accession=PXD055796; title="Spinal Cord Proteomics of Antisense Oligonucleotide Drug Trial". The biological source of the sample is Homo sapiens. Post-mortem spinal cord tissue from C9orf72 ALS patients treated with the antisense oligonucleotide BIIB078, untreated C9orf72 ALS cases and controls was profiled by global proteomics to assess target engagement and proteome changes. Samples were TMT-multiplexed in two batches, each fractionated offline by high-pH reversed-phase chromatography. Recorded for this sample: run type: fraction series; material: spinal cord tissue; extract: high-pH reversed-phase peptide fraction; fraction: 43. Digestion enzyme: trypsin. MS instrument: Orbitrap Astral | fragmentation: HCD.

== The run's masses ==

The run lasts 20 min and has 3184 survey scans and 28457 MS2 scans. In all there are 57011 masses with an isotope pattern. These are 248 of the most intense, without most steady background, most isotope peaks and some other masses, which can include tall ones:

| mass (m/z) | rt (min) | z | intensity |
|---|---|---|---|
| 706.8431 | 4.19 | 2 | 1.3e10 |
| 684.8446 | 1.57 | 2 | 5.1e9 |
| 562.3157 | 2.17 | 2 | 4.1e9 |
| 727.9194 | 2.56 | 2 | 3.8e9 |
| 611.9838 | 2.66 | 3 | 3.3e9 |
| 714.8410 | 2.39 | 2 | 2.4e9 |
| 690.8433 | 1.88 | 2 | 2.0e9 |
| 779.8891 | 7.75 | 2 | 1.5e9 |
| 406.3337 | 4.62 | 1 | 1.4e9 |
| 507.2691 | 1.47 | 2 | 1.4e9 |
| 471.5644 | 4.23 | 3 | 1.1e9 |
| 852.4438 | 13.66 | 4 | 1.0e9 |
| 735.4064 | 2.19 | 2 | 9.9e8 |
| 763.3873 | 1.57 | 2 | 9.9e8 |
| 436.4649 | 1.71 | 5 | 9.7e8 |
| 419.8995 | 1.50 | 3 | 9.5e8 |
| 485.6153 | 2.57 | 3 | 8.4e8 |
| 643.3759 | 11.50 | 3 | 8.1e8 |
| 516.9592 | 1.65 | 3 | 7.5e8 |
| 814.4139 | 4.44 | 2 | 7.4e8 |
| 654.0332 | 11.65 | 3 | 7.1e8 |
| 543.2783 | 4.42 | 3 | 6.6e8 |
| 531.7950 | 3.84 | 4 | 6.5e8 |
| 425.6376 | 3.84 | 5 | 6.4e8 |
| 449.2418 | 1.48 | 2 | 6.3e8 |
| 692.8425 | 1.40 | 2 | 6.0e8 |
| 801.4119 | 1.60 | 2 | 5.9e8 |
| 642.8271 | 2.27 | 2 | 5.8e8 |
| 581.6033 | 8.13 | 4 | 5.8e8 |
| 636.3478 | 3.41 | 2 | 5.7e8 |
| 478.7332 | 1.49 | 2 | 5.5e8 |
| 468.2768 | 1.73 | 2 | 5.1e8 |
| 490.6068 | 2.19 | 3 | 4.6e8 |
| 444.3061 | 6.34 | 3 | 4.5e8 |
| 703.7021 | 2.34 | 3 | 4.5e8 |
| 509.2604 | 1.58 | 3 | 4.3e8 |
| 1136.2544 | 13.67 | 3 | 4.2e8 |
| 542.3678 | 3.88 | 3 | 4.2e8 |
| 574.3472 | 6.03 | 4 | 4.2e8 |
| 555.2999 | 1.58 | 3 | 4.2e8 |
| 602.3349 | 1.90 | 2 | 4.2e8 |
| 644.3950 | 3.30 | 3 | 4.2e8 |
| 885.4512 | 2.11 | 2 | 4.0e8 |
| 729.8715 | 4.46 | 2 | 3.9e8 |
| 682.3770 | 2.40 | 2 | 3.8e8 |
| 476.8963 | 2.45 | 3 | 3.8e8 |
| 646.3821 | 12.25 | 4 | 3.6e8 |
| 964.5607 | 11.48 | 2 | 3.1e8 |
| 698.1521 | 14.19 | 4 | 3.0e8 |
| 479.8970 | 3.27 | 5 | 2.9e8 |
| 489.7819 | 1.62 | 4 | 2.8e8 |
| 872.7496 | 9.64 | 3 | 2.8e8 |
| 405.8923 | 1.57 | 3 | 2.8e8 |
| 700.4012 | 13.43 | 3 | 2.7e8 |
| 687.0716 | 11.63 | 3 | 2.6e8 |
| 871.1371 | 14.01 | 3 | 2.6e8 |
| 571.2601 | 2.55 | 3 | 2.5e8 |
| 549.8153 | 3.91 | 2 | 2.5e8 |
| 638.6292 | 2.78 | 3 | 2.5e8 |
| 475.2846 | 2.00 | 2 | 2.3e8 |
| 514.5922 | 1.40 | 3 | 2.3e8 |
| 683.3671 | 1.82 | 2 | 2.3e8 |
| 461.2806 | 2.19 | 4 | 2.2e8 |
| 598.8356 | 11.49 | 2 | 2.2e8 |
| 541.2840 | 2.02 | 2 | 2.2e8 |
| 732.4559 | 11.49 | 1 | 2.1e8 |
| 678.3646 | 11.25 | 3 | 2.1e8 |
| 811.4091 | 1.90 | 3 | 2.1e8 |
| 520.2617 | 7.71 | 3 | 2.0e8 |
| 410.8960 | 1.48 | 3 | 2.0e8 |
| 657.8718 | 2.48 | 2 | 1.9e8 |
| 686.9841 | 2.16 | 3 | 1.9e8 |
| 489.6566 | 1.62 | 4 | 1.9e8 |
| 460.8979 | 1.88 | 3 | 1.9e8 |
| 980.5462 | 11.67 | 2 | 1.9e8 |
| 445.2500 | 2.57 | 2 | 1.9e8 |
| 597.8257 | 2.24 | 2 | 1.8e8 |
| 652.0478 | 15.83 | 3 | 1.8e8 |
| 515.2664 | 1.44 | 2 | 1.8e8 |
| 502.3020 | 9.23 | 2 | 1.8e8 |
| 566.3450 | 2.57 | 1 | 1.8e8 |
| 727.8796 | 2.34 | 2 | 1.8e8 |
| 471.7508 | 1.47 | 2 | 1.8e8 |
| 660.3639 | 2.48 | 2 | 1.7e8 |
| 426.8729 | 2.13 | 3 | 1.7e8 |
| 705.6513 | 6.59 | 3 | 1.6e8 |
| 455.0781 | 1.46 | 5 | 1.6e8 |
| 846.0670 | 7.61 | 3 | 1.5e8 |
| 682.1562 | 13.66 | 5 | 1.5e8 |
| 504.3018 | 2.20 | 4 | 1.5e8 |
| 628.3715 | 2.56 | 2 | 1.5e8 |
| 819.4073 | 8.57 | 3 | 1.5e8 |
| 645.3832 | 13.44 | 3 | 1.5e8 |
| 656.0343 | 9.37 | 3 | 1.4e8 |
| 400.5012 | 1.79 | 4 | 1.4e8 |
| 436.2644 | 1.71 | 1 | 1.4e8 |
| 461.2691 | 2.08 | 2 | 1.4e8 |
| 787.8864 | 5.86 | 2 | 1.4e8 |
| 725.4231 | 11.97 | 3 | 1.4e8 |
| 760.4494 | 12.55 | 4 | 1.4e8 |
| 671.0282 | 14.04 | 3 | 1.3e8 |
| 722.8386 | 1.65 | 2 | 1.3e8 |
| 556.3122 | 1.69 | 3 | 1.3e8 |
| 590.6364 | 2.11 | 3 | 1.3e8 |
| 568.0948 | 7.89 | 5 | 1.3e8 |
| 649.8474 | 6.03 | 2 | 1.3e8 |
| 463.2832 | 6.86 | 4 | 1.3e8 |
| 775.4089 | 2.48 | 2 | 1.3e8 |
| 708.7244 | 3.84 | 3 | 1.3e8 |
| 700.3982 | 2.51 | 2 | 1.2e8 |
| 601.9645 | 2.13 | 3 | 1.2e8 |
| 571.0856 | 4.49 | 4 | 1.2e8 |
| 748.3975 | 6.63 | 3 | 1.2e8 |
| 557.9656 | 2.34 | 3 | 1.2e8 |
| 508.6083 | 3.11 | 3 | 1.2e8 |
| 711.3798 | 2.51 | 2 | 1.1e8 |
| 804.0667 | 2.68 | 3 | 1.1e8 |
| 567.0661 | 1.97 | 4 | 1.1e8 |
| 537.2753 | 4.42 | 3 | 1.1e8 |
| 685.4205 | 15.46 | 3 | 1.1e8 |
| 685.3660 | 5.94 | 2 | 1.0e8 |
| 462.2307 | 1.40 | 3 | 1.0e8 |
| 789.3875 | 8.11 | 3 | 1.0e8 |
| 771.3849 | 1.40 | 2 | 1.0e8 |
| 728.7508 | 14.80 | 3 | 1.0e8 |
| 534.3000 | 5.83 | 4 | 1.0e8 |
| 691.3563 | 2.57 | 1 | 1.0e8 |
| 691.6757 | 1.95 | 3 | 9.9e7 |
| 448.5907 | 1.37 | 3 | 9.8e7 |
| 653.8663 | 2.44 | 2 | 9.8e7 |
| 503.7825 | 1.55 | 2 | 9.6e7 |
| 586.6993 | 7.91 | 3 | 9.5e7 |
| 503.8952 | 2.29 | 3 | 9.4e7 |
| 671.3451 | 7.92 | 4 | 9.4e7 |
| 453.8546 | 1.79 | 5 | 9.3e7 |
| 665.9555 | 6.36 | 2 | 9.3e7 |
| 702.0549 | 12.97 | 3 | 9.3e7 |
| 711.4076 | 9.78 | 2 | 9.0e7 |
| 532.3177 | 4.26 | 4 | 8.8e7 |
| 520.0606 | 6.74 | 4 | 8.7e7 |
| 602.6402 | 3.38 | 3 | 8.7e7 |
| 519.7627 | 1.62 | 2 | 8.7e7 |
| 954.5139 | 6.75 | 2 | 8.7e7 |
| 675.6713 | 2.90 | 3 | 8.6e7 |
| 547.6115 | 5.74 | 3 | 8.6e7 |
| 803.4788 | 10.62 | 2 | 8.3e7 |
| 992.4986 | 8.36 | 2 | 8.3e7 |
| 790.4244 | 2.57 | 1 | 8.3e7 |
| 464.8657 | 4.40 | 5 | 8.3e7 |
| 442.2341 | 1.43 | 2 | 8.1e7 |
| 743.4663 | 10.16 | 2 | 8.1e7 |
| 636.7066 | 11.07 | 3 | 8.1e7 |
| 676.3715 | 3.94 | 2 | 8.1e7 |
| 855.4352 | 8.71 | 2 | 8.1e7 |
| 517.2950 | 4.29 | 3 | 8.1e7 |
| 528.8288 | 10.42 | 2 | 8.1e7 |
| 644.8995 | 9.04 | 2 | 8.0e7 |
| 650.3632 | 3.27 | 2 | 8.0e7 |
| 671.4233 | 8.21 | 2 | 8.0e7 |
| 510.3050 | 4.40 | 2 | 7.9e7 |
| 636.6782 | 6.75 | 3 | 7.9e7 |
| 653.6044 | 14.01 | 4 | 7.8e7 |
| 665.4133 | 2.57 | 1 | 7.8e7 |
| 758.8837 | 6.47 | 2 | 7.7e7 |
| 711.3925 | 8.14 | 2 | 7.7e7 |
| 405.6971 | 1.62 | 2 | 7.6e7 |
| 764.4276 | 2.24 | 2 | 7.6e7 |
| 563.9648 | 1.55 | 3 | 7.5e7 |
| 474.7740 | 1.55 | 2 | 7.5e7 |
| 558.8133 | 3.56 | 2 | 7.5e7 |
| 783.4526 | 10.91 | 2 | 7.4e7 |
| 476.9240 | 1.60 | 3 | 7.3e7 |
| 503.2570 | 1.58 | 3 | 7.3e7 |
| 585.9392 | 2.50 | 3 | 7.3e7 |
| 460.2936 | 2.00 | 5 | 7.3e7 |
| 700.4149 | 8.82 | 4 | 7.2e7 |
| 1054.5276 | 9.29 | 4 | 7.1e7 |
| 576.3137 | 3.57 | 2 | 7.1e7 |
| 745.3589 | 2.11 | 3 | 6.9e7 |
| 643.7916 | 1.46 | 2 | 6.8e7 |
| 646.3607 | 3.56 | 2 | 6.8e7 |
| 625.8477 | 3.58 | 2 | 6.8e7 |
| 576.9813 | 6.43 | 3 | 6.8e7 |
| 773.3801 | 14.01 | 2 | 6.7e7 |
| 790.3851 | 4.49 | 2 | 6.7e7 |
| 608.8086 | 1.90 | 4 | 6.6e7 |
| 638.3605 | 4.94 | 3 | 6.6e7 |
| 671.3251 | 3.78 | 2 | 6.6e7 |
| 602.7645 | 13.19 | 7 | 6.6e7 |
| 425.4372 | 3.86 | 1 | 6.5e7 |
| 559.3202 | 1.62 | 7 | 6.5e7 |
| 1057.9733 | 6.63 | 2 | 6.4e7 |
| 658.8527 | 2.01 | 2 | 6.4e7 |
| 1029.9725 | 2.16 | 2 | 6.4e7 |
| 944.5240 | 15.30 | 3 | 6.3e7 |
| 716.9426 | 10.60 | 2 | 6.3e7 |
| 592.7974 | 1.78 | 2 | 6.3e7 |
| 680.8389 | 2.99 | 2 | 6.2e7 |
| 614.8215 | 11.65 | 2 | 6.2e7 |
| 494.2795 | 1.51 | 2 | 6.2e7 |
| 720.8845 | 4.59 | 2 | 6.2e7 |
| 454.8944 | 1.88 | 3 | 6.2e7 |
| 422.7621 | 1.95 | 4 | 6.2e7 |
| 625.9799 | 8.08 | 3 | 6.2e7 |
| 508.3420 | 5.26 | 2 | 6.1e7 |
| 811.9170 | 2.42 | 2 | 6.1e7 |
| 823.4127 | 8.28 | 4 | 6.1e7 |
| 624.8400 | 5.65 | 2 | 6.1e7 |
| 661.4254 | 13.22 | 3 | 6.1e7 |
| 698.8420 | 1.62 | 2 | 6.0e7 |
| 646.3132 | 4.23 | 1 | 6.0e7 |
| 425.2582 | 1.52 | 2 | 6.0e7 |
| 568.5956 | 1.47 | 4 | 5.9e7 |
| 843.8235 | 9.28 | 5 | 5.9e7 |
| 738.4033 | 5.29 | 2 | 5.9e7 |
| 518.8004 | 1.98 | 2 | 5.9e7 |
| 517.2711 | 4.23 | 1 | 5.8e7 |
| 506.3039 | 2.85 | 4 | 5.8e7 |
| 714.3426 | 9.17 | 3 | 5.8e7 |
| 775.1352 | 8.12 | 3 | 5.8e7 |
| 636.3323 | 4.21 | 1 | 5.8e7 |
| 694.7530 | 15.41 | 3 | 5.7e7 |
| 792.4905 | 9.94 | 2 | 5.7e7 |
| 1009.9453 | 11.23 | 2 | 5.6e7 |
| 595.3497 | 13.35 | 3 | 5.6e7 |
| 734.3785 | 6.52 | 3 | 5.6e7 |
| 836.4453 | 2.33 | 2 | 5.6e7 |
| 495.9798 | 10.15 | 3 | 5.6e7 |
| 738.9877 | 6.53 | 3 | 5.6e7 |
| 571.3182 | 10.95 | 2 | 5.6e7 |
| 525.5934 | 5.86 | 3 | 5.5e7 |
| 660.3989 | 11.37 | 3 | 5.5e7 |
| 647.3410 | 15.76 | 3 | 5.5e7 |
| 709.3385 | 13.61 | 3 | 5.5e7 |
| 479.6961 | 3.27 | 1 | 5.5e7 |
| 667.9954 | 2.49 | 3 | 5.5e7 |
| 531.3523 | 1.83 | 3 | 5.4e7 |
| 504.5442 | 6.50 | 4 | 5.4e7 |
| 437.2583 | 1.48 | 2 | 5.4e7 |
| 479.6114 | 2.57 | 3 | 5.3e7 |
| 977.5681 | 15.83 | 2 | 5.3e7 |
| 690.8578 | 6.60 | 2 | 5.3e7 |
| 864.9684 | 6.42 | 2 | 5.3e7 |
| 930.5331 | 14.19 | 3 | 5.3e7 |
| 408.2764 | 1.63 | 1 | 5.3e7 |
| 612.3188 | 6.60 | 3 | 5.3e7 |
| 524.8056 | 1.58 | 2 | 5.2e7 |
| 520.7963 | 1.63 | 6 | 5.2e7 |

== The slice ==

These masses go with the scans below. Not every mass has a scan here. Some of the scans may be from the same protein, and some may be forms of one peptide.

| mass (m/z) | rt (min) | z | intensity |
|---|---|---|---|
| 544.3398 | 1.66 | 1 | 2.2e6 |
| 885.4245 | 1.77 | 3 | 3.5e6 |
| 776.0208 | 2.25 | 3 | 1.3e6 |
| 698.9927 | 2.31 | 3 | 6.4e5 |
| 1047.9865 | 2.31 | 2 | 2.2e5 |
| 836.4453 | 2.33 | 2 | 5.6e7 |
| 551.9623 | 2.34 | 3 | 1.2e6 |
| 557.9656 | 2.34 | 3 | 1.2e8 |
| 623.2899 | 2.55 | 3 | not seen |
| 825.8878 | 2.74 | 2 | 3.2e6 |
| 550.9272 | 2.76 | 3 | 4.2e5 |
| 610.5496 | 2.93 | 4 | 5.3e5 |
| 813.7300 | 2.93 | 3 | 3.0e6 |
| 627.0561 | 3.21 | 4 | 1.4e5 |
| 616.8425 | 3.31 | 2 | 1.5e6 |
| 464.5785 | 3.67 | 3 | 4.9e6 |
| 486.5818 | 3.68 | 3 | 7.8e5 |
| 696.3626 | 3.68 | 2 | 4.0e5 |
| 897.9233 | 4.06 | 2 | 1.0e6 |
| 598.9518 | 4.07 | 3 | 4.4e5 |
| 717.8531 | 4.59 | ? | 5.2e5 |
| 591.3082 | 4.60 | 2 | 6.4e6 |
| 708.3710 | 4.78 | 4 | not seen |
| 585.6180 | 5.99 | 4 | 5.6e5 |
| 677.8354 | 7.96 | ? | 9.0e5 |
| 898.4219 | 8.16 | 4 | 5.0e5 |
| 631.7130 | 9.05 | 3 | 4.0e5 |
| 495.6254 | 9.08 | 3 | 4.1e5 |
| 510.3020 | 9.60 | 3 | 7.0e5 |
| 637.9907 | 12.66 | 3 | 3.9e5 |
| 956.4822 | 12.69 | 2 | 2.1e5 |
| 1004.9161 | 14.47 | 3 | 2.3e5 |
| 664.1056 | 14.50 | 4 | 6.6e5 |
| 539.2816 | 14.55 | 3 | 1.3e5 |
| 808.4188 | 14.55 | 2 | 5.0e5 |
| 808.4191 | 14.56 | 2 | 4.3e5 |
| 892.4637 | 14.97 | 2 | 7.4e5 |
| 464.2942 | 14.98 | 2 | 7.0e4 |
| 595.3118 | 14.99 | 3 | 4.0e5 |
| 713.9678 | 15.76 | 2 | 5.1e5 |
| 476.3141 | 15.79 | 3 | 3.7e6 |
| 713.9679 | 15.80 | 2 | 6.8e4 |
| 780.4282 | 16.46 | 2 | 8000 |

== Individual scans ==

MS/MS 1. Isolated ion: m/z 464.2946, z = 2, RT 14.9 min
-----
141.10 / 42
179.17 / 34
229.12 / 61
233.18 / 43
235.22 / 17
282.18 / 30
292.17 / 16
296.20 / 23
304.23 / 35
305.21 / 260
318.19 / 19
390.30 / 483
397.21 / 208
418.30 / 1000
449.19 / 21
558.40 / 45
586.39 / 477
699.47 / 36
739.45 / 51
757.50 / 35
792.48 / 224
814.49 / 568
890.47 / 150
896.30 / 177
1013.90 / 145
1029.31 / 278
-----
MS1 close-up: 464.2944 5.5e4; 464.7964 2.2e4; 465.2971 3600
Peak assignments: nothing assigned
Assignment: unassigned

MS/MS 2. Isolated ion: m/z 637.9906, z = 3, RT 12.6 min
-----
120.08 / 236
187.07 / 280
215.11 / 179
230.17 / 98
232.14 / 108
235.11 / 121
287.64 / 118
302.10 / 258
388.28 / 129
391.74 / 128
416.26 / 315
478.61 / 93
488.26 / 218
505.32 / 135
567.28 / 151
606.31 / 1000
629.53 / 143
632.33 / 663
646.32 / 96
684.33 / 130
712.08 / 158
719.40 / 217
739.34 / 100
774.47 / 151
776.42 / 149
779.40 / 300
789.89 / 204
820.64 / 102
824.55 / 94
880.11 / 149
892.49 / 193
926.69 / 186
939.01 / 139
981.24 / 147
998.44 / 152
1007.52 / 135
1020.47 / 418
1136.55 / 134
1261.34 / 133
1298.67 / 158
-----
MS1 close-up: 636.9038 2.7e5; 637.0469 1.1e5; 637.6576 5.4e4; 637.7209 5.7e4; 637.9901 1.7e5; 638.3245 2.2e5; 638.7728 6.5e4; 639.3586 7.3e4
Peak assignments:
Imm-F	120.08
internal GE	187.07
y2-NH3	215.11
y2	232.14
internal FS	235.11
internal GED	302.10
y4	416.26
b3	606.31
y6	632.33
b4	719.40
b5	776.42
y7	779.40
y8	892.49
y9	1007.52
b7	1020.47
y10	1136.55
Assignment: (tmtpro)-GEDIGEDLFSEALGR (confidence 99%)

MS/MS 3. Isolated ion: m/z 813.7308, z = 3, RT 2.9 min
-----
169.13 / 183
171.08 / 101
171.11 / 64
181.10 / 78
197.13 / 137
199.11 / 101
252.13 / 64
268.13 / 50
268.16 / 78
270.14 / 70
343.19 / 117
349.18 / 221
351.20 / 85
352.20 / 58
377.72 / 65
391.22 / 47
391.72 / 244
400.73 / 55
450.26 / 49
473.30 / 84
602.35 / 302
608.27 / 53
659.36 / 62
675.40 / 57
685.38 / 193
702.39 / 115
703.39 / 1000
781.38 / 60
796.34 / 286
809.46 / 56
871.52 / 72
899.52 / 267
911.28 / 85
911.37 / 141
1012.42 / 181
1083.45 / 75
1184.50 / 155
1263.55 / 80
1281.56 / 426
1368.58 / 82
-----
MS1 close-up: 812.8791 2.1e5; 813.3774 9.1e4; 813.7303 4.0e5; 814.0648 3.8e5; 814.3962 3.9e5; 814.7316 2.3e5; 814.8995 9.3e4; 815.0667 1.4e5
Peak assignments:
internal PV-CO	169.13
internal VA	171.11
internal TP-H2O	181.10
internal PV	197.13
internal TP	199.11
internal PTA-H2O	252.13
internal PVA	268.16
internal PTA	270.14
y3	349.18
b2	473.30
b3	602.35
y6	608.27
a4	675.40
b4-H2O	685.38
b4	703.39
y8	796.34
a6	871.52
b6	899.52
y9	911.37
y10	1012.42
y11	1083.45
y12	1184.50
y13-H2O	1263.55
y13	1281.56
y14	1368.58
Assignment: (tmtpro)-PAETPVATSPTATDSTSGDSSR (confidence 99%)

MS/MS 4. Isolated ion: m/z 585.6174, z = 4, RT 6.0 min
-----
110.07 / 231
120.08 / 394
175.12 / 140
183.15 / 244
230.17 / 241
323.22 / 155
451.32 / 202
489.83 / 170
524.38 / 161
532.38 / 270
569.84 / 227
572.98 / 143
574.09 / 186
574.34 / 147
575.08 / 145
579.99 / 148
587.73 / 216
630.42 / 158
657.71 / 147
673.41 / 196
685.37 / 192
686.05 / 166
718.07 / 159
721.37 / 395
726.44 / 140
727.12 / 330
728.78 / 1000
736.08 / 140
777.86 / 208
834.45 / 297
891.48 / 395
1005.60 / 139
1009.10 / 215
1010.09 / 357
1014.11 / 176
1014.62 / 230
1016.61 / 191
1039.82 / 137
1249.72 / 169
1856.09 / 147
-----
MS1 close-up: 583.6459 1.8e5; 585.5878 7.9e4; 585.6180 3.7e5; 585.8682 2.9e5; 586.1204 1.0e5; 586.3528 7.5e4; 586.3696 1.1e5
Peak assignments:
y1	175.12
b3++	489.83
b6++	630.42
y6-H2O	1005.60
Assignment: (tmtpro)-K(tmtpro)LQLPAGLESSK(tmtpro)R (confidence 90%)

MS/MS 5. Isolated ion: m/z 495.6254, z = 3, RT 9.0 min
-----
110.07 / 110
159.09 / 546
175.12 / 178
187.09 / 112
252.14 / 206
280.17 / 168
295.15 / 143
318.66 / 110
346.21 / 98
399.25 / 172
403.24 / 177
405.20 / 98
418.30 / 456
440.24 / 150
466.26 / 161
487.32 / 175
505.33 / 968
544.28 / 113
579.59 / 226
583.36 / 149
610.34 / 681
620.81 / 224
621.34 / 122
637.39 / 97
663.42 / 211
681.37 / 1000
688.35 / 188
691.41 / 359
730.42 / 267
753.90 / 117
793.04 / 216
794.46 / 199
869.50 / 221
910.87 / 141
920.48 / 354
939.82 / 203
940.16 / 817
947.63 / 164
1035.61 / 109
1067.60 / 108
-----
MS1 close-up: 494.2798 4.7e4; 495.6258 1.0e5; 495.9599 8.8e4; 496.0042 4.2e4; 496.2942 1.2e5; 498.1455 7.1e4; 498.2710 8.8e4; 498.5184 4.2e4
Peak assignments:
Imm-H	110.07
Imm-W	159.09
y1	175.12
y2-NH3	295.15
b1	418.30
y3	440.24
b2-H2O	487.32
b2	505.33
y5	610.34
a3	663.42
y6	681.37
b3	691.41
y7	794.46
Assignment: (tmtpro)-LSWLAGLQHR (confidence 99%)

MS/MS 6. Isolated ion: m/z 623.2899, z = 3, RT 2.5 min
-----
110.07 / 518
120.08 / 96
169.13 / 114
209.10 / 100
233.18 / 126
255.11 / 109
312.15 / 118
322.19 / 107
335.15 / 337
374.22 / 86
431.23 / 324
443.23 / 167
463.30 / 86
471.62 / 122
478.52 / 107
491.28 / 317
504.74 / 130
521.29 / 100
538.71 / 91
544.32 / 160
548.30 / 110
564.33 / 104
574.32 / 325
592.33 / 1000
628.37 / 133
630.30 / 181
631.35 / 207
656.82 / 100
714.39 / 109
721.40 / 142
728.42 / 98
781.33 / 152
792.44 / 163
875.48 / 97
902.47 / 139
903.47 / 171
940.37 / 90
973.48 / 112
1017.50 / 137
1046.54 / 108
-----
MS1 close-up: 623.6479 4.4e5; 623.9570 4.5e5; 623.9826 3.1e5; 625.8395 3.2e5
Peak assignments:
Imm-H	110.07
y2	335.15
b2	521.29
y8++	538.71
b4	721.40
b5	792.44
Assignment: (tmtpro)-TDSLAHC(cam)ISEDC(cam)R (confidence 50%)

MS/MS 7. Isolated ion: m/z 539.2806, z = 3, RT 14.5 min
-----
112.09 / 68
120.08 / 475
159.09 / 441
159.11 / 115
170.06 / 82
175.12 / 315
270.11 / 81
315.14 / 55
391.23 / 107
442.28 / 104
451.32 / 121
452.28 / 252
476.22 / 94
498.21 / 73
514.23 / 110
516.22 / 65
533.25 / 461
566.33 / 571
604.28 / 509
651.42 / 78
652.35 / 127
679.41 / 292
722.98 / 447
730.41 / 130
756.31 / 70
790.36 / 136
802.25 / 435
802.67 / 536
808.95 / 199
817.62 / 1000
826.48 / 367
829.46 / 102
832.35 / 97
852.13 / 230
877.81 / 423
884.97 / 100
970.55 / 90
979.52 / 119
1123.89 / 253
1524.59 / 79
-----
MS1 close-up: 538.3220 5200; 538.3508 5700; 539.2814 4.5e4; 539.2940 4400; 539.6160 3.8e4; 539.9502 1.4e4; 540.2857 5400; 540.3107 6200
Peak assignments:
Imm-F	120.08
Imm-W	159.09
y1	175.12
internal WAG	315.14
b1	452.28
y3	476.22
y4-NH3	516.22
y4	533.25
b2	566.33
y5	604.28
a3	651.42
b3	679.41
y6	790.36
b4	826.48
Assignment: (tmtpro)-FNLFWAGWDR (confidence 99%)

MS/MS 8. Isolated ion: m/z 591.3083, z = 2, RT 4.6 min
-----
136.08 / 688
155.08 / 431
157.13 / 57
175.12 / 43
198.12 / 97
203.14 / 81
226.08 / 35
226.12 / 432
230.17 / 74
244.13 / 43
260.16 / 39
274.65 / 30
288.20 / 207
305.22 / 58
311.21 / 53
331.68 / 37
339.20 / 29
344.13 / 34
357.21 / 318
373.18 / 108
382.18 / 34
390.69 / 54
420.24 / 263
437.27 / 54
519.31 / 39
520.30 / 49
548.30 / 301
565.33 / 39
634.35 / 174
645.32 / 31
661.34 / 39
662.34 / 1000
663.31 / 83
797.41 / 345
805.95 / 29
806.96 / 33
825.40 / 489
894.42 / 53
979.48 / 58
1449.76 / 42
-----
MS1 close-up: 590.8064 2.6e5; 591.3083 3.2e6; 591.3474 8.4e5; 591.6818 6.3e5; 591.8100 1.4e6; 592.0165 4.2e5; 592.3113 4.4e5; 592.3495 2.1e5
Peak assignments:
Imm-Y	136.08
internal PG	155.08
y2	203.14
internal PGA	226.12
y3	260.16
cleaved tag	305.22
y4-H2O	339.20
y4	357.21
b1	420.24
a2	520.30
b2	548.30
a3	634.35
b3-NH3	645.32
b3	662.34
a4	797.41
b4	825.40
b6	979.48
Assignment: (tmtpro)-DQNYPGAI (confidence 99%)

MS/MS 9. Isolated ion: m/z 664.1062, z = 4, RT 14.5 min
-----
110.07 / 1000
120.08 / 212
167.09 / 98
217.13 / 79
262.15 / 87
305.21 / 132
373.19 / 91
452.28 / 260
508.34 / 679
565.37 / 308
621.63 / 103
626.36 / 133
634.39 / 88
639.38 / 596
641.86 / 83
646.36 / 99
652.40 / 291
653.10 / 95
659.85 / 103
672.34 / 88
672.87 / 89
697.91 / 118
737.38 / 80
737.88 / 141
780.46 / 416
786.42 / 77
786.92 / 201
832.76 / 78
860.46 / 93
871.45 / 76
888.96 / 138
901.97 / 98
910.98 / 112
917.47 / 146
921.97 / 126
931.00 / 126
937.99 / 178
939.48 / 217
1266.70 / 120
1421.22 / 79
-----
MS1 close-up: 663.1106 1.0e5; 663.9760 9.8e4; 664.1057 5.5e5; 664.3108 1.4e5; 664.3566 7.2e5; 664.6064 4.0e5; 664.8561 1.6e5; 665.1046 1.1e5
Peak assignments:
Imm-H	110.07
Imm-F	120.08
cleaved tag	305.21
internal QPF	373.19
b1	452.28
y2	508.34
b2	565.37
b3-H2O	634.39
y3	639.38
b3	652.40
parent-NH3++++	659.85
b4	780.46
y13++	888.96
Assignment: (tmtpro)-FLSQPFQVAEVFTGHMGK(tmtpro) plus a sodium ion in place of a proton (+21.982 Da), site not determined (confidence 40%)

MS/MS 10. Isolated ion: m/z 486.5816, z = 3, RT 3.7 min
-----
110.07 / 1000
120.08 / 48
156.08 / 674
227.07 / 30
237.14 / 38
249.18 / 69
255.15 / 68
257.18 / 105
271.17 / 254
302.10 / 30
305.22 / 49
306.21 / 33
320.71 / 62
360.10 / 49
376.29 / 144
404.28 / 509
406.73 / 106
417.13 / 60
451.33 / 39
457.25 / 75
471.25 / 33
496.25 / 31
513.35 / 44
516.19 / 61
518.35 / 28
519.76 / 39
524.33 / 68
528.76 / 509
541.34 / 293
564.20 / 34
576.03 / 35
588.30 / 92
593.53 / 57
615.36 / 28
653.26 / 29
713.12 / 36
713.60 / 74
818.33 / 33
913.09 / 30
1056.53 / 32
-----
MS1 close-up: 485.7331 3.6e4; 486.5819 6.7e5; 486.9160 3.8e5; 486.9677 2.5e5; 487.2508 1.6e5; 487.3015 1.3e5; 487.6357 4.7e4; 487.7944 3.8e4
Peak assignments:
Imm-H	110.07
Imm-F	120.08
y1	156.08
y2-H2O	237.14
y2	255.15
b2++	271.17
internal GDE	302.10
cleaved tag	305.22
b3++	320.71
internal DED	360.10
a1	376.29
b1	404.28
b5++	406.73
internal GDED	417.13
b6++	471.25
a2	513.35
b7-H2O++	519.76
b7++	528.76
b2	541.34
y7	818.33
b7	1056.53
Assignment: (tmtpro)-VHVGDEDFVH (confidence 99%)

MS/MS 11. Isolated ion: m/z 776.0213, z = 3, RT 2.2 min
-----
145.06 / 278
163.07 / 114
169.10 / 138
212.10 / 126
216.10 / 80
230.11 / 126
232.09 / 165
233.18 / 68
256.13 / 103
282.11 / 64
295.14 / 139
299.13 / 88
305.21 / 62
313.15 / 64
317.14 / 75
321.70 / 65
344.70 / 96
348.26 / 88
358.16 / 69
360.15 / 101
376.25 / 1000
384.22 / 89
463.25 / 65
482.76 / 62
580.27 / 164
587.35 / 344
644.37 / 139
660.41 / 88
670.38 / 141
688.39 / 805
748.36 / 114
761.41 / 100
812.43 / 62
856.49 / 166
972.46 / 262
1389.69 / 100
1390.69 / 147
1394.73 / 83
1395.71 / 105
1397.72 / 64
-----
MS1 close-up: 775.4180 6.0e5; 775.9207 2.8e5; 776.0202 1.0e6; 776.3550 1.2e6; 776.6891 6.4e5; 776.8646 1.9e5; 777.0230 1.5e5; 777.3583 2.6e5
Peak assignments:
y2-H2O	145.06
y2	163.07
internal PA	169.10
internal PN	212.10
internal NT	216.10
internal QT	230.11
y3-H2O	232.09
internal PAS	256.13
internal PNT-H2O	295.14
internal SQT-H2O	299.13
cleaved tag	305.21
internal PNT	313.15
internal SQT	317.14
a1	348.26
y4-H2O	360.15
b1	376.25
b3	587.35
b4-H2O	670.38
b4	688.39
b6	856.49
Assignment: (tmtpro)-APNTPASGANGDGSMSQTQSGS (confidence 60%)

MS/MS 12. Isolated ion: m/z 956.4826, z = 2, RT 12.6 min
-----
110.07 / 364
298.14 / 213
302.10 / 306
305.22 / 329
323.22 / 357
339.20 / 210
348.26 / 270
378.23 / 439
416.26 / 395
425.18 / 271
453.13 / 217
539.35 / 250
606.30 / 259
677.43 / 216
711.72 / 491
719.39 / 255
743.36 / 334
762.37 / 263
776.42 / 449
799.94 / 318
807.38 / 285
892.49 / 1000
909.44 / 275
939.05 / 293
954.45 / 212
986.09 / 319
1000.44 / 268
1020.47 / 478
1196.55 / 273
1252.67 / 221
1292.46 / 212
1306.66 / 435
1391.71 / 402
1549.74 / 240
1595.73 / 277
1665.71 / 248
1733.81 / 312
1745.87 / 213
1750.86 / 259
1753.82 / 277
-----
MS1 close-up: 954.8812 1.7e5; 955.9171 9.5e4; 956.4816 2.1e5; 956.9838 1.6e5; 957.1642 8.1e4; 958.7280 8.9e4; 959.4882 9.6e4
The same neutral mass as scan 2, at another charge and at about the same time. The peaks in common include scan 2's b3, b7 and y4.
Peak assignments:
internal GED	302.10
y4	416.26
b3	606.30
y7-NH3	762.37
b7	1020.47
y12	1306.66
Assignment: (tmtpro)-GEDIGEDLFSEALGR (confidence 90%)

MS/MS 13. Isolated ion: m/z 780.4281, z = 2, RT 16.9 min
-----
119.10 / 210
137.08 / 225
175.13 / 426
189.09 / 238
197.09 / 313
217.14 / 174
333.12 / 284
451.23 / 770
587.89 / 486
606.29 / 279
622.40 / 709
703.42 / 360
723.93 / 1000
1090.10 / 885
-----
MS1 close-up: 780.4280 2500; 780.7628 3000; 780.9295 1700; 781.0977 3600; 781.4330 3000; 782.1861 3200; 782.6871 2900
Peak assignments: nothing assigned
Assignment: no peptide assigned

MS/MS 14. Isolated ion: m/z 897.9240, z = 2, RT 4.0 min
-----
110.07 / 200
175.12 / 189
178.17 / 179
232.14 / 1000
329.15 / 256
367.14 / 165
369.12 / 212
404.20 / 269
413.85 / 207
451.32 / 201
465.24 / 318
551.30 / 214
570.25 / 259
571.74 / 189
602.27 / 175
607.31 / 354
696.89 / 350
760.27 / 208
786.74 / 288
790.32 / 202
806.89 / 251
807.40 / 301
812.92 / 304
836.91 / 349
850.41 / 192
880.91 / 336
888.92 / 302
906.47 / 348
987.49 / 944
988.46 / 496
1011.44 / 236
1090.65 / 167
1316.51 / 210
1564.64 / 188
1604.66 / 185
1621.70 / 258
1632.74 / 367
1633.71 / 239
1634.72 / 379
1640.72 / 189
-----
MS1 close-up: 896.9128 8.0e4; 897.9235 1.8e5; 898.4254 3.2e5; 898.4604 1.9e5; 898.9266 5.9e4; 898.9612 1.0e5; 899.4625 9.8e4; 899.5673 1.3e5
Peak assignments:
y1	175.12
y2	232.14
y3-H2O	329.15
y4	404.20
b1	465.24
a2	551.30
y7	790.32
b4	807.40
parent-H2O++	888.92
b5	906.47
y9	988.46
Assignment: (tmtpro)-C(cam)NIDVVC(cam)PEGDGR (confidence 99%)

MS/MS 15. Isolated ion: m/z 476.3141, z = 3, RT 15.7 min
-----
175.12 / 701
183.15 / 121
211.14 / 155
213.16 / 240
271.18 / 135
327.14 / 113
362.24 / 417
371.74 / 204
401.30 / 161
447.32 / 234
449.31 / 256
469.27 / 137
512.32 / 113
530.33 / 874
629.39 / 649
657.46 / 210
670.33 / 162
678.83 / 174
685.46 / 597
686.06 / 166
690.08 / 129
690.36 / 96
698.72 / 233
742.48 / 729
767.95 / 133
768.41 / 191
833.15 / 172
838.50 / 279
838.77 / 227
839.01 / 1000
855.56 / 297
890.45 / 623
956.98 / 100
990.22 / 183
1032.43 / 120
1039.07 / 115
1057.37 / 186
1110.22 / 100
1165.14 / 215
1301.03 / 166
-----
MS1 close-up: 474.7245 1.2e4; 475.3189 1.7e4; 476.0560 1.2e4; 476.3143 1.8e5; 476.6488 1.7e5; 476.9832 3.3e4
Peak assignments:
y1	175.12
internal LP-CO	183.15
internal LP	211.14
internal LV	213.16
y2-NH3	271.18
b1	362.24
y6++	371.74
a2	447.32
y4-H2O	512.32
y4	530.33
y5	629.39
a4	657.46
b4	685.46
y6	742.48
y7	855.56
Assignment: (tmtpro)-GLPILVELLR (confidence 99%)

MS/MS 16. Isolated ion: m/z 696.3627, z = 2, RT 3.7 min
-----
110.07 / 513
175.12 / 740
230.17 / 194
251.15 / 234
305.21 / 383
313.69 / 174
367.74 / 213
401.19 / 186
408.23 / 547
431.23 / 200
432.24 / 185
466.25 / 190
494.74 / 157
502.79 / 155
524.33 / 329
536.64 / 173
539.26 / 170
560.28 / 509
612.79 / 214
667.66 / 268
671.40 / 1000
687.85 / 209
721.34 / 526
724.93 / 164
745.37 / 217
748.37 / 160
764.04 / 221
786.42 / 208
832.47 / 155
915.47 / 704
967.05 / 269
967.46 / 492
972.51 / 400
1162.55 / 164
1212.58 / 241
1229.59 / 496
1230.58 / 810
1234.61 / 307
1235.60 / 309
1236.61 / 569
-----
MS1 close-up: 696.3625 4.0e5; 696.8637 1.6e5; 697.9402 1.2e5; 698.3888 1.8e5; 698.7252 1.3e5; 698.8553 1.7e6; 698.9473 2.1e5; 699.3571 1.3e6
Peak assignments:
Imm-H	110.07
y1	175.12
cleaved tag	305.21
y3-NH3	408.23
y4	524.33
y5	671.40
parent-NH3++	687.85
b4	721.34
y6	786.42
y7	915.47
b6	967.46
Assignment: (tmtpro)-GDEDFVHLR (confidence 99%)

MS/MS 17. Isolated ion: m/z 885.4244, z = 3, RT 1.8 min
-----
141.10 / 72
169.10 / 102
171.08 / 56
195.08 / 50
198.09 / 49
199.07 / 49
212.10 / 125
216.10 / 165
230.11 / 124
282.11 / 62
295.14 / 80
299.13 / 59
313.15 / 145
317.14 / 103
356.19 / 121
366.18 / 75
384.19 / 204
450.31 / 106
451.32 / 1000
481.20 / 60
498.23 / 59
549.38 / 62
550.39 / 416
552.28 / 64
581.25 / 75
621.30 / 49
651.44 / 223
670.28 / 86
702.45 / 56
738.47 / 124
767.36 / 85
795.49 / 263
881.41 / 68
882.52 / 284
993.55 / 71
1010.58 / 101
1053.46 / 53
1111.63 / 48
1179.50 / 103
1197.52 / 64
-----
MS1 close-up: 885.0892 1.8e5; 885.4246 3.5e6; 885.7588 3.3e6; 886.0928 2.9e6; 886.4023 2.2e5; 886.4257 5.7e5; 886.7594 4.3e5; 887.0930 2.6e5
Peak assignments:
a2	141.10
b2	169.10
internal NT-H2O	198.09
internal PN	212.10
internal NT	216.10
internal QT	230.11
internal PNT-H2O	295.14
internal SQT-H2O	299.13
internal PNT	313.15
internal SQT	317.14
a4	356.19
b4-H2O	366.18
b4	384.19
y1	451.32
internal PASGAN	498.23
y2	550.39
b6	552.28
b7-H2O	621.30
y3	651.44
y4	738.47
b9	767.36
y5	795.49
b10	881.41
y6	882.52
y7-NH3	993.55
y7	1010.58
b12	1053.46
y8	1111.63
b14-H2O	1179.50
b14	1197.52
Assignment: APNTPASGANGDGSMSQTQSGSTVK(tmtpro) (confidence 99%)

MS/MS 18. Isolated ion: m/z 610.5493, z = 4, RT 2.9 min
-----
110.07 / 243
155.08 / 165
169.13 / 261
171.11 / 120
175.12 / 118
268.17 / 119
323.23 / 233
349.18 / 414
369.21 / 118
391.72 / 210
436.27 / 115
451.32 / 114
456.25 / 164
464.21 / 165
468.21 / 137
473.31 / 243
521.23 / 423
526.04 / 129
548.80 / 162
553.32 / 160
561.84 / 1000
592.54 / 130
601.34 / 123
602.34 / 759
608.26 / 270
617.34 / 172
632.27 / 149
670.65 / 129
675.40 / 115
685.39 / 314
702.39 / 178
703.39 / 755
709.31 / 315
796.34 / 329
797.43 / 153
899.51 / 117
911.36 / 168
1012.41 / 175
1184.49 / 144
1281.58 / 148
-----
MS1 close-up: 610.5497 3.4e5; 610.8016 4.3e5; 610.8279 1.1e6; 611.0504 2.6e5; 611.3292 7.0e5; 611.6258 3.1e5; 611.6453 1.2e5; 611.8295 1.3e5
The same neutral mass as scan 3, in a different charge state and at about the same time. The peaks in common include scan 3's b4, b6, y3, y6, y8, y9, y10 and y12.
Peak assignments:
internal VA	171.11
y1	175.12
internal PVA	268.17
y3	349.18
internal TPVA	369.21
internal PVATS	456.25
y4	464.21
b2	473.31
y5	521.23
b3	602.34
y6	608.26
y13-H2O++	632.27
a4	675.40
b4-H2O	685.39
b4	703.39
y7	709.31
y8	796.34
b6	899.51
y9	911.36
y10	1012.41
y12	1184.49
Assignment: (tmtpro)-PAETPVATSPTATDSTSGDSSR (confidence 99%)

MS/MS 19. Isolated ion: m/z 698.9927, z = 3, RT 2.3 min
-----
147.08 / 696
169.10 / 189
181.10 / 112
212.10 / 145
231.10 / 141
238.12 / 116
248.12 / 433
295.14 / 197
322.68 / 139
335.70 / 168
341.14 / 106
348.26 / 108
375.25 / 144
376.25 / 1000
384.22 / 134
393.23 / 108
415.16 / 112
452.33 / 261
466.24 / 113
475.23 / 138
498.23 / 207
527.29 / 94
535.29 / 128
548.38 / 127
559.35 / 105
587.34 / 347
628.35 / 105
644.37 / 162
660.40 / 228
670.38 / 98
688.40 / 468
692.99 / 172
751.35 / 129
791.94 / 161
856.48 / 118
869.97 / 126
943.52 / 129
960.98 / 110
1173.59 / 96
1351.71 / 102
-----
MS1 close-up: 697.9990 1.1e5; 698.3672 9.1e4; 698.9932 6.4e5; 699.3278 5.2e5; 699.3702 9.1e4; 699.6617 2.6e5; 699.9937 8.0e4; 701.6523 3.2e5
Peak assignments:
y1	147.08
internal PA	169.10
internal PN	212.10
y2-NH3	231.10
y2	248.12
a1	348.26
b1	376.25
internal PASGAN	498.23
a3	559.35
b3	587.34
a4	660.40
b4-H2O	670.38
b4	688.40
parent-H2O+++	692.99
b6	856.48
b7	943.52
Assignment: (tmtpro)-APNTPASGANGDGSMSQTQ (confidence 90%)

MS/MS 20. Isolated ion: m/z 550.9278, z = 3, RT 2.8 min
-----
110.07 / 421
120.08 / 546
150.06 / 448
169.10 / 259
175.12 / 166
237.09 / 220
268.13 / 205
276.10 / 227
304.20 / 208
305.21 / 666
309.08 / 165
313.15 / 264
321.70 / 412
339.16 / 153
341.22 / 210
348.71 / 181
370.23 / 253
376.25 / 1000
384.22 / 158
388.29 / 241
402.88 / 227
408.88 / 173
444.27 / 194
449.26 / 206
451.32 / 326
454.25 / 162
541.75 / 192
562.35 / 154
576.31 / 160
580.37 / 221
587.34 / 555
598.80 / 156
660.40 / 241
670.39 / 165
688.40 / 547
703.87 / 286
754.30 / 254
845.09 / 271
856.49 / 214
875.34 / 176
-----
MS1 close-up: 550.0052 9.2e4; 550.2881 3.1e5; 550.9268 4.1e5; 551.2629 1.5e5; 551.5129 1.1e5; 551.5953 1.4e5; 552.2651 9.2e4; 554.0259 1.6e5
Compared with scan 19, the neutral mass is about 444.19 Da lighter. Shared peaks include scan 19's b1, b3, b4 and b6.
Peak assignments:
y1	150.06
y2	237.09
y3-H2O	276.10
cleaved tag	305.21
internal PNT	313.15
b1	376.25
b3	587.34
b4-H2O	670.39
b4	688.40
b6	856.49
Assignment: (tmtpro)-APNTPASGANGDGSM (confidence 90%)

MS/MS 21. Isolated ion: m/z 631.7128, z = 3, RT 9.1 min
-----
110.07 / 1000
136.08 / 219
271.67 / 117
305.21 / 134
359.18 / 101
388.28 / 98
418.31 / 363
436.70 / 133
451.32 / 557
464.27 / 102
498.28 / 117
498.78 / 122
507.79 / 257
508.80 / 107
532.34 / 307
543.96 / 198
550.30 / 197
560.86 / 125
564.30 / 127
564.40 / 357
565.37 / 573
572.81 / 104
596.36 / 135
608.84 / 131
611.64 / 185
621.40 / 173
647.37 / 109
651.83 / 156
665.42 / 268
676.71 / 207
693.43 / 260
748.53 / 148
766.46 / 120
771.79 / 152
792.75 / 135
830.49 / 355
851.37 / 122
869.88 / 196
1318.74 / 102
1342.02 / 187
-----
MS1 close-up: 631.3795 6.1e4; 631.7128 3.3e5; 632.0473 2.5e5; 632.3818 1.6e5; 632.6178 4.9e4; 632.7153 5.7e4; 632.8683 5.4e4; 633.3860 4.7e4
Peak assignments:
Imm-H	110.07
cleaved tag	305.21
b1	418.31
y1	451.32
b5++	464.27
b6-H2O++	498.78
b6++	507.79
y7++	532.34
b7-H2O++	564.30
y2	564.40
b2	565.37
b8++	608.84
b3	693.43
y4	748.53
b4	830.49
Assignment: (tmtpro)-LFQHPSMAIIK(tmtpro) (confidence 99%)

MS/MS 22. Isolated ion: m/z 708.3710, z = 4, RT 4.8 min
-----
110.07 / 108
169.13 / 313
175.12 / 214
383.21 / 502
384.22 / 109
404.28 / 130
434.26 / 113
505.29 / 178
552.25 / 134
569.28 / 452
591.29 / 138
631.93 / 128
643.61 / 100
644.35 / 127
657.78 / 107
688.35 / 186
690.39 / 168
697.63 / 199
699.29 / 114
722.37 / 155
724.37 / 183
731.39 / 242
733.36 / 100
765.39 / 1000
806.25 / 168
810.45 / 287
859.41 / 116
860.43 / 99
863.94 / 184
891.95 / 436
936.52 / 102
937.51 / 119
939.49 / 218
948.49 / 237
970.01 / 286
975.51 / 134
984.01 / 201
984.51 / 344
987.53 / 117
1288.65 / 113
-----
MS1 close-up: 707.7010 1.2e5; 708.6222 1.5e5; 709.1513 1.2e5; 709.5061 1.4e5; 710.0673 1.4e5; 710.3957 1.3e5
Peak assignments:
Imm-H	110.07
y1	175.12
y7++	383.21
b1	434.26
b2	505.29
y5-NH3	552.25
y5	569.28
b10++	722.37
b4	731.39
y7	765.39
b5	860.43
b14++	891.95
b15-H2O++	939.49
b15++	948.49
b16-NH3++	975.51
b16++	984.01
b16++ 13C	984.51
Assignment: (tmtpro)-EAPEEAQLDRPGQGIAVPVGEAHR (confidence 90%)

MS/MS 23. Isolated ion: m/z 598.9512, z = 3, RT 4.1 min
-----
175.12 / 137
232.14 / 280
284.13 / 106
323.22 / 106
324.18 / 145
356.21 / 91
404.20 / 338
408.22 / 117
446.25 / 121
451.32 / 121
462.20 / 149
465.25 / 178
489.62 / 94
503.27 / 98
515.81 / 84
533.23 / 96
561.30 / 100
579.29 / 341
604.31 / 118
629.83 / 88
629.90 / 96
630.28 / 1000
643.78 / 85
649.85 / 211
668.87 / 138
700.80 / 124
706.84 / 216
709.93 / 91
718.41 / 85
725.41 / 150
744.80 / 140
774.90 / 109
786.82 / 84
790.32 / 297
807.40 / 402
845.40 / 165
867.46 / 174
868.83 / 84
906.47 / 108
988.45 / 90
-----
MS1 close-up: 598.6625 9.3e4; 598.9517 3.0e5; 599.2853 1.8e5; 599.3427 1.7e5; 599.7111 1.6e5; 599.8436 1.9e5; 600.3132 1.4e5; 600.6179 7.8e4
Same neutral mass as scan 14, at another charge and at about the same time. Shared peaks include that scan's b1, b4, b5, y1, y2, y7 and y9.
Peak assignments:
y1	175.12
y2	232.14
internal PEG	284.13
b1	465.25
y5	533.23
b2	579.29
y6	630.28
y7	790.32
b4	807.40
b5	906.47
y9	988.45
Assignment: (tmtpro)-C(cam)NIDVVC(cam)PEGDGR (confidence 99%)

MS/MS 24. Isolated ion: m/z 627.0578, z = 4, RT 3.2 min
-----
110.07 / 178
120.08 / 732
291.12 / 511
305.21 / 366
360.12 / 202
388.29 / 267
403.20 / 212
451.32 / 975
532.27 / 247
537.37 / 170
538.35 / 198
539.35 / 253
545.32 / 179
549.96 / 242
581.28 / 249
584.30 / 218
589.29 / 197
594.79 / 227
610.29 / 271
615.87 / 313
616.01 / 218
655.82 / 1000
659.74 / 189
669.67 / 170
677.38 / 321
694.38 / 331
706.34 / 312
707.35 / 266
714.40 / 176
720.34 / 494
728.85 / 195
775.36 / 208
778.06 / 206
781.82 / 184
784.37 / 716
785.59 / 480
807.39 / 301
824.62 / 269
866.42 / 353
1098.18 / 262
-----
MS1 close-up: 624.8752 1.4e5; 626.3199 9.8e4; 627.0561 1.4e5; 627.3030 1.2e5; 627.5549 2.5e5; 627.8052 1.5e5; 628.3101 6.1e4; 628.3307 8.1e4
Peak assignments:
Imm-F	120.08
cleaved tag	305.21
y1	451.32
y7-H2O++	589.29
b8++	655.82
y3	677.38
b3	694.38
b9++	720.34
b10-H2O++	775.36
b10++	784.37
Assignment: (tmtpro)-FQNDRTEDEQFND(-h2o)EK(tmtpro) (confidence 20%); alternatively (tmtpro)-FQNDRTEDEQFNDE(-h2o)K(tmtpro) (confidence 15%)
The fragments leave the site open.

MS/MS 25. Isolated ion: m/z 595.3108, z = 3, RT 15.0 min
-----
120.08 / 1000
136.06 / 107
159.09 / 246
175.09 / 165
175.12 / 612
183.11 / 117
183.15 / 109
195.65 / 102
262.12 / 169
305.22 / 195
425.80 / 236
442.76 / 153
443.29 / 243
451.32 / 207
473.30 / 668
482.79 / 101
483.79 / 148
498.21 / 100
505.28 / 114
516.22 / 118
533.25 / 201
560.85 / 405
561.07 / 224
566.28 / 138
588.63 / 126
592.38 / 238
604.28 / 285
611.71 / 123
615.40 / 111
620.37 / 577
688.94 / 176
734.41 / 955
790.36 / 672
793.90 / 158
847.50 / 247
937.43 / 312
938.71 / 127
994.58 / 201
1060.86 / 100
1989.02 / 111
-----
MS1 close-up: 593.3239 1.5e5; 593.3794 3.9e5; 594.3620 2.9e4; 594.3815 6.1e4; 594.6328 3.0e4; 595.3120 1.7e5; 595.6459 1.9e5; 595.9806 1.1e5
Relative to scan 7, this peptide measures about 168.09 Da heavier. Shared peaks include that scan's y1, y4, y5 and y6. Moved by the same mass: scan 7's b1 to 620.37 (b3 here), b2 to 734.41 (b4 here), b3 to 847.50 (b5 here), b4 to 994.58 (b6 here).
Peak assignments:
Imm-F	120.08
Imm-W	159.09
y1	175.12
internal FN	262.12
b2	473.30
y4-NH3	516.22
y4	533.25
a3	592.38
y5	604.28
b3	620.37
b4	734.41
y6	790.36
b5	847.50
y7	937.43
b6	994.58
Assignment: (tmtpro)-PAFNLFWAGWDR (confidence 99%)

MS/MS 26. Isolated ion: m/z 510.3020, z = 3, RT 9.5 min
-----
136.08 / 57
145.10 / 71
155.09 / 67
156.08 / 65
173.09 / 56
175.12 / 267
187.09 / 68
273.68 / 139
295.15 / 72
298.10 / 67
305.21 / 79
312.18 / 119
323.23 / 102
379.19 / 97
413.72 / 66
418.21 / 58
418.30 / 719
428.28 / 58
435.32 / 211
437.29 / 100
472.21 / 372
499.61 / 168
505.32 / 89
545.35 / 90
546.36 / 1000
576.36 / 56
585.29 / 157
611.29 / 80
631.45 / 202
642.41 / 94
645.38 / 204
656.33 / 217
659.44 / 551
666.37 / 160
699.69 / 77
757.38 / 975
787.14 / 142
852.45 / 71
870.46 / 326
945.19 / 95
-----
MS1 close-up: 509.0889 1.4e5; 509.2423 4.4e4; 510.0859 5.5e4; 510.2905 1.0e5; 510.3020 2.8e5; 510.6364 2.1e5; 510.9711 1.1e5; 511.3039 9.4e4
Peak assignments:
internal TA-CO	145.10
internal TA	173.09
y1	175.12
y2-NH3	295.15
cleaved tag	305.21
y2	312.18
y6++	379.19
b1	418.30
y3	472.21
b2	546.36
y4	585.29
b3-NH3	642.41
y5	656.33
b3	659.44
y6	757.38
y7-H2O	852.45
y7	870.46
Assignment: (tmtpro)-LQILTALC(cam)HR (confidence 99%)

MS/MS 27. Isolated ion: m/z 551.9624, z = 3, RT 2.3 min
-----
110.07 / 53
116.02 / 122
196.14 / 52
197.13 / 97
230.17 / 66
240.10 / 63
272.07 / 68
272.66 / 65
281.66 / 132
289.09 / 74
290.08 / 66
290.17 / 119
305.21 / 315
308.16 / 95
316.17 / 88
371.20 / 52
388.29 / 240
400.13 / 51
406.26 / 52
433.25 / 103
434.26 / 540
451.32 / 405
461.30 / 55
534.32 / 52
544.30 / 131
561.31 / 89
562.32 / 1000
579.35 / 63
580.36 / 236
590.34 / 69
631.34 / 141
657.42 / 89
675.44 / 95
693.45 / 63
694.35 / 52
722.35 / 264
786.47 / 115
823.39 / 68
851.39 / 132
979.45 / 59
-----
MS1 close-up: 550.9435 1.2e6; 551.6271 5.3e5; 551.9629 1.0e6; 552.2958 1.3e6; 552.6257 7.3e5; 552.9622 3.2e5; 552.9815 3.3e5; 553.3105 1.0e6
Peak assignments: nothing assigned
Assignment: no peptide assigned

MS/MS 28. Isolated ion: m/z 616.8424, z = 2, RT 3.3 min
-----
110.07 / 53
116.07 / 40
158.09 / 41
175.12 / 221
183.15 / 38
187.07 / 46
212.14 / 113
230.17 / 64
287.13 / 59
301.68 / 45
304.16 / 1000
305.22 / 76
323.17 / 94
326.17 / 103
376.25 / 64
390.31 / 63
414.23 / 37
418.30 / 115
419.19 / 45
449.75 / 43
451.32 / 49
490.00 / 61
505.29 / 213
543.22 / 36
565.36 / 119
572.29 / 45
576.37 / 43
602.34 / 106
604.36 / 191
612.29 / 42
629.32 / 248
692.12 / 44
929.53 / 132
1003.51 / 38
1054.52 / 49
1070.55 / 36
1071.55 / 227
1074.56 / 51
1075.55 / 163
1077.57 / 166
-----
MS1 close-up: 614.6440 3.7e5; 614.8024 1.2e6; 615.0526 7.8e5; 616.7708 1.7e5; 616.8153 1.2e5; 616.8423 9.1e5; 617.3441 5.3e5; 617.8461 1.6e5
Peak assignments:
y1-NH3	158.09
y1	175.12
internal GE	187.07
y2-NH3	287.13
y2	304.16
internal PID	326.17
b1	418.30
y3	419.19
a3	576.37
b3	604.36
y5-NH3	612.29
y5	629.32
b6	929.53
Assignment: (tmtpro)-IGEPIDER (confidence 98%)

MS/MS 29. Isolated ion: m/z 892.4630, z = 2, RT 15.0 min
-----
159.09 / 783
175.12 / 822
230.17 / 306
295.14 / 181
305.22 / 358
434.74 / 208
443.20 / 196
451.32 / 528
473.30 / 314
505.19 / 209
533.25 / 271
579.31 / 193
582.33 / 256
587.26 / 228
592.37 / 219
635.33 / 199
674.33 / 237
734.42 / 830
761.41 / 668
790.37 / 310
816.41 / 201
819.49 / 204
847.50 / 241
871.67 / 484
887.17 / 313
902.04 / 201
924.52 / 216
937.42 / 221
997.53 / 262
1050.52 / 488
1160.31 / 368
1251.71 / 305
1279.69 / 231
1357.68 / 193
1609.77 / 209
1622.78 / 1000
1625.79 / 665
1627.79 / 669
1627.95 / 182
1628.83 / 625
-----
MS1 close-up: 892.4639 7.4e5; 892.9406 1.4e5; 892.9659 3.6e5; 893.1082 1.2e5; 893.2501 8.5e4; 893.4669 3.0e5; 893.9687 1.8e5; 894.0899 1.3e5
The same neutral mass as scan 25, at another charge and at about the same time. Recurring here: that scan's b2, b4, b5, y1, y4, y6 and y7.
Peak assignments:
Imm-W	159.09
y1	175.12
b2	473.30
y4	533.25
y5-NH3	587.26
a3	592.37
b4	734.42
y6	790.37
b5	847.50
y7	937.42
y8	1050.52
b8	1251.71
Assignment: (tmtpro)-PAFNLFWAGWDR (confidence 99%)

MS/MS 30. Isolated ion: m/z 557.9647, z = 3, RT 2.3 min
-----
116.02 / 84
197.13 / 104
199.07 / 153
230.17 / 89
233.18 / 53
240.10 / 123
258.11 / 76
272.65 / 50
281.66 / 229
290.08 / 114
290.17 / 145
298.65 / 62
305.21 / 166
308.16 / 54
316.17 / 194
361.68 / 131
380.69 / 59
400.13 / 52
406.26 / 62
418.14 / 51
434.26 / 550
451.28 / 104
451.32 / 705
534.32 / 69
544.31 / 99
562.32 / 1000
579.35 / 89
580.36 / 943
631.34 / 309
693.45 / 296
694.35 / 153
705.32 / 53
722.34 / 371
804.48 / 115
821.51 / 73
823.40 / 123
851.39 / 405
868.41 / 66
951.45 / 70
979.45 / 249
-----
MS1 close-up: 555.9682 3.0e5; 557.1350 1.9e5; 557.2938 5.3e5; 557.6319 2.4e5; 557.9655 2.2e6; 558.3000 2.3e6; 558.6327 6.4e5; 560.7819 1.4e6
Peak assignments:
internal EQ-H2O	240.10
internal EQ	258.11
internal C(cam)E	290.08
cleaved tag	305.21
internal QC(cam)E-H2O	400.13
a1	406.26
internal QC(cam)E	418.14
b1	434.26
y1	451.32
a2	534.32
b2-H2O	544.31
b2	562.32
y2	580.36
y3	693.45
a3	694.35
b3-NH3	705.32
b3	722.34
y4-NH3	804.48
y4	821.51
a4	823.40
b4	851.39
a5	951.45
b5	979.45
Assignment: (tmtpro)-EQC(cam)EQLEK(tmtpro) (confidence 99%)

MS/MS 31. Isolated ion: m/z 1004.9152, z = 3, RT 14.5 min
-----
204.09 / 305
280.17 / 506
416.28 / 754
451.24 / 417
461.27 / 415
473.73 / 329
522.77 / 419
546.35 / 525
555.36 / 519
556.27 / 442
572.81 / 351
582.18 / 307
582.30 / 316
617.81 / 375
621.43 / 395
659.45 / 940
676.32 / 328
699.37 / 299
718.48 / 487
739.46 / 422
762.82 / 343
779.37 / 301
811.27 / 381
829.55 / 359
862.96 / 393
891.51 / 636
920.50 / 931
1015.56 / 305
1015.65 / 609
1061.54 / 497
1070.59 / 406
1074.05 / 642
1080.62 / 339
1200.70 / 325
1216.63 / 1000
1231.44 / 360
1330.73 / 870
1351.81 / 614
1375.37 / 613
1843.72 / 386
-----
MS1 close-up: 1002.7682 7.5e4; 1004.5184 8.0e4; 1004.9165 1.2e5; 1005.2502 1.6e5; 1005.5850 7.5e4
Peak assignments:
y5++	416.28
b2	546.35
y3	621.43
b3	659.45
y4	718.48
b5	829.55
y7	1015.65
Assignment: (tmtpro)-QILLGPNTGLSGGM(ox)PGALPSLPGK(tmtpro)I (confidence 90%)

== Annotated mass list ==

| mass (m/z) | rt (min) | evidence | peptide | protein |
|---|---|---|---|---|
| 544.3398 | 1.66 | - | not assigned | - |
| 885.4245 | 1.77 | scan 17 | APNTPASGANGDGSMSQTQSGSTVK(tmtpro) | Protease 1 (P15636) of Achromobacter lyticus, a contaminant |
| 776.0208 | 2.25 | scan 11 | (tmtpro)-APNTPASGANGDGSMSQTQSGS (uncertain) | Protease 1 (P15636) of Achromobacter lyticus, a contaminant, if the peptide is right |
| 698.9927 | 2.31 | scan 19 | (tmtpro)-APNTPASGANGDGSMSQTQ | Protease 1 (P15636) of Achromobacter lyticus, a contaminant |
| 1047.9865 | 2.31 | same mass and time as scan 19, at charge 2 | (tmtpro)-APNTPASGANGDGSMSQTQ | Protease 1 (P15636) of Achromobacter lyticus, a contaminant |
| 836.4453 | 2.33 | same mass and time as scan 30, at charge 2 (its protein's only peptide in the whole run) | (tmtpro)-EQC(cam)EQLEK(tmtpro) | UQCRH (or a close relative) (rests on one peptide) |
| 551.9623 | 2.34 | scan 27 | not assigned | - |
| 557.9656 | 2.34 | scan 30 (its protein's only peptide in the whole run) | (tmtpro)-EQC(cam)EQLEK(tmtpro) | UQCRH (or a close relative) (rests on one peptide) |
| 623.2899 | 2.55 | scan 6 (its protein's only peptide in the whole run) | (tmtpro)-TDSLAHC(cam)ISEDC(cam)R (uncertain) | OARD1, if the peptide is right (rests on one peptide) |
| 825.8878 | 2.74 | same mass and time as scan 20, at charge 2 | (tmtpro)-APNTPASGANGDGSM | Protease 1 (P15636) of Achromobacter lyticus, a contaminant |
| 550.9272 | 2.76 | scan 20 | (tmtpro)-APNTPASGANGDGSM | Protease 1 (P15636) of Achromobacter lyticus, a contaminant |
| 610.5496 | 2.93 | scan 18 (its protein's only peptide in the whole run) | (tmtpro)-PAETPVATSPTATDSTSGDSSR | RAD23B (rests on one peptide) |
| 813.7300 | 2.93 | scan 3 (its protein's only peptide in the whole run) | (tmtpro)-PAETPVATSPTATDSTSGDSSR | RAD23B (rests on one peptide) |
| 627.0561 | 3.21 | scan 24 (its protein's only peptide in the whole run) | (tmtpro)-FQNDRTEDEQFND(-h2o)EK(tmtpro) (only a guess) | CAB39, if the peptide is right (rests on one peptide) |
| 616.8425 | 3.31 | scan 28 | (tmtpro)-IGEPIDER | ATP5F1B |
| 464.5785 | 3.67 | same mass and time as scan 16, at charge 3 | (tmtpro)-GDEDFVHLR | CSTB |
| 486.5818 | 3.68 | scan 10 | (tmtpro)-VHVGDEDFVH | CSTB |
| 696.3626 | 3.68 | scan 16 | (tmtpro)-GDEDFVHLR | CSTB |
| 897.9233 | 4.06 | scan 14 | (tmtpro)-C(cam)NIDVVC(cam)PEGDGR | Protease 1 (P15636) of Achromobacter lyticus, a contaminant |
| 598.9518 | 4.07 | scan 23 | (tmtpro)-C(cam)NIDVVC(cam)PEGDGR | Protease 1 (P15636) of Achromobacter lyticus, a contaminant |
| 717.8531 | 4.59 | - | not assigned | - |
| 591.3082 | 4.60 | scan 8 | (tmtpro)-DQNYPGAI | Protease 1 (P15636) of Achromobacter lyticus, a contaminant |
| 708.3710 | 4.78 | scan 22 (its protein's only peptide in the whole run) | (tmtpro)-EAPEEAQLDRPGQGIAVPVGEAHR | SLC38A10 (rests on one peptide) |
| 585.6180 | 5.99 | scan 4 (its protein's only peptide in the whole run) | (tmtpro)-K(tmtpro)LQLPAGLESSK(tmtpro)R | FAM171A1 (rests on one peptide) |
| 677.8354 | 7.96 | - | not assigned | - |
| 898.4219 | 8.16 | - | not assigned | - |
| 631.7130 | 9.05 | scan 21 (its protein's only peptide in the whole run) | (tmtpro)-LFQHPSMAIIK(tmtpro) | DNAJC13 (rests on one peptide) |
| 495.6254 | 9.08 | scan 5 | (tmtpro)-LSWLAGLQHR | GHDC |
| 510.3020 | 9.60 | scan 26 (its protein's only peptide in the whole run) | (tmtpro)-LQILTALC(cam)HR | BAZ1B (rests on one peptide) |
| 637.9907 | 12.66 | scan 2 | (tmtpro)-GEDIGEDLFSEALGR | GHDC |
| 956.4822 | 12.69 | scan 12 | (tmtpro)-GEDIGEDLFSEALGR | GHDC |
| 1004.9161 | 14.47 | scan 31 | (tmtpro)-QILLGPNTGLSGGM(ox)PGALPSLPGK(tmtpro)I | TOMM22 |
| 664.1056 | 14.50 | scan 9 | (tmtpro)-FLSQPFQVAEVFTGHMGK(tmtpro) with a sodium ion in place of a proton (+21.982 Da) (unlocalised) (only a guess) | ATP5F1B, if the peptide is right |
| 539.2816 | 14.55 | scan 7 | (tmtpro)-FNLFWAGWDR | Protease 1 (P15636) of Achromobacter lyticus, a contaminant |
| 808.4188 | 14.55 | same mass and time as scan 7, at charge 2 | (tmtpro)-FNLFWAGWDR | Protease 1 (P15636) of Achromobacter lyticus, a contaminant |
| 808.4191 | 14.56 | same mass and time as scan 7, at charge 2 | (tmtpro)-FNLFWAGWDR | Protease 1 (P15636) of Achromobacter lyticus, a contaminant |
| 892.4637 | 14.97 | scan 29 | (tmtpro)-PAFNLFWAGWDR | Protease 1 (P15636) of Achromobacter lyticus, a contaminant |
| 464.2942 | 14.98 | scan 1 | not assigned | - |
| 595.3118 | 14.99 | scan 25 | (tmtpro)-PAFNLFWAGWDR | Protease 1 (P15636) of Achromobacter lyticus, a contaminant |
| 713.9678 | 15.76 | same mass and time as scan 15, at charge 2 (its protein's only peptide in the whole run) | (tmtpro)-GLPILVELLR | CTNND2 (or a close relative) (rests on one peptide) |
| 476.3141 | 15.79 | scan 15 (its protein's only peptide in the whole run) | (tmtpro)-GLPILVELLR | CTNND2 (or a close relative) (rests on one peptide) |
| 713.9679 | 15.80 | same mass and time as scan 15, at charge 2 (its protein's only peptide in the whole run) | (tmtpro)-GLPILVELLR | CTNND2 (or a close relative) (rests on one peptide) |
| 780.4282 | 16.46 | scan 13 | not assigned | - |

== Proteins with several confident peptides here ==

- Scans 2, 5 and 12: 2 peptides of GH3 domain-containing protein (GHDC, Q8N2G8). These scans cover residues 29-38 and 394-408 of its 530 residues.
- Scans 7, 8, 14, 17, 19, 20, 23, 25 and 29: 7 peptides of Protease 1 (P15636, Achromobacter lyticus), a common contaminant. These scans cover residues 211-223, 287-311, 330-341 and 343-350 of its 653 residues. Scan 11 may belong here too.
- Scans 10 and 16: 2 peptides of Cystatin-B (CSTB, P04080). These scans cover residues 57-68 of its 98 residues.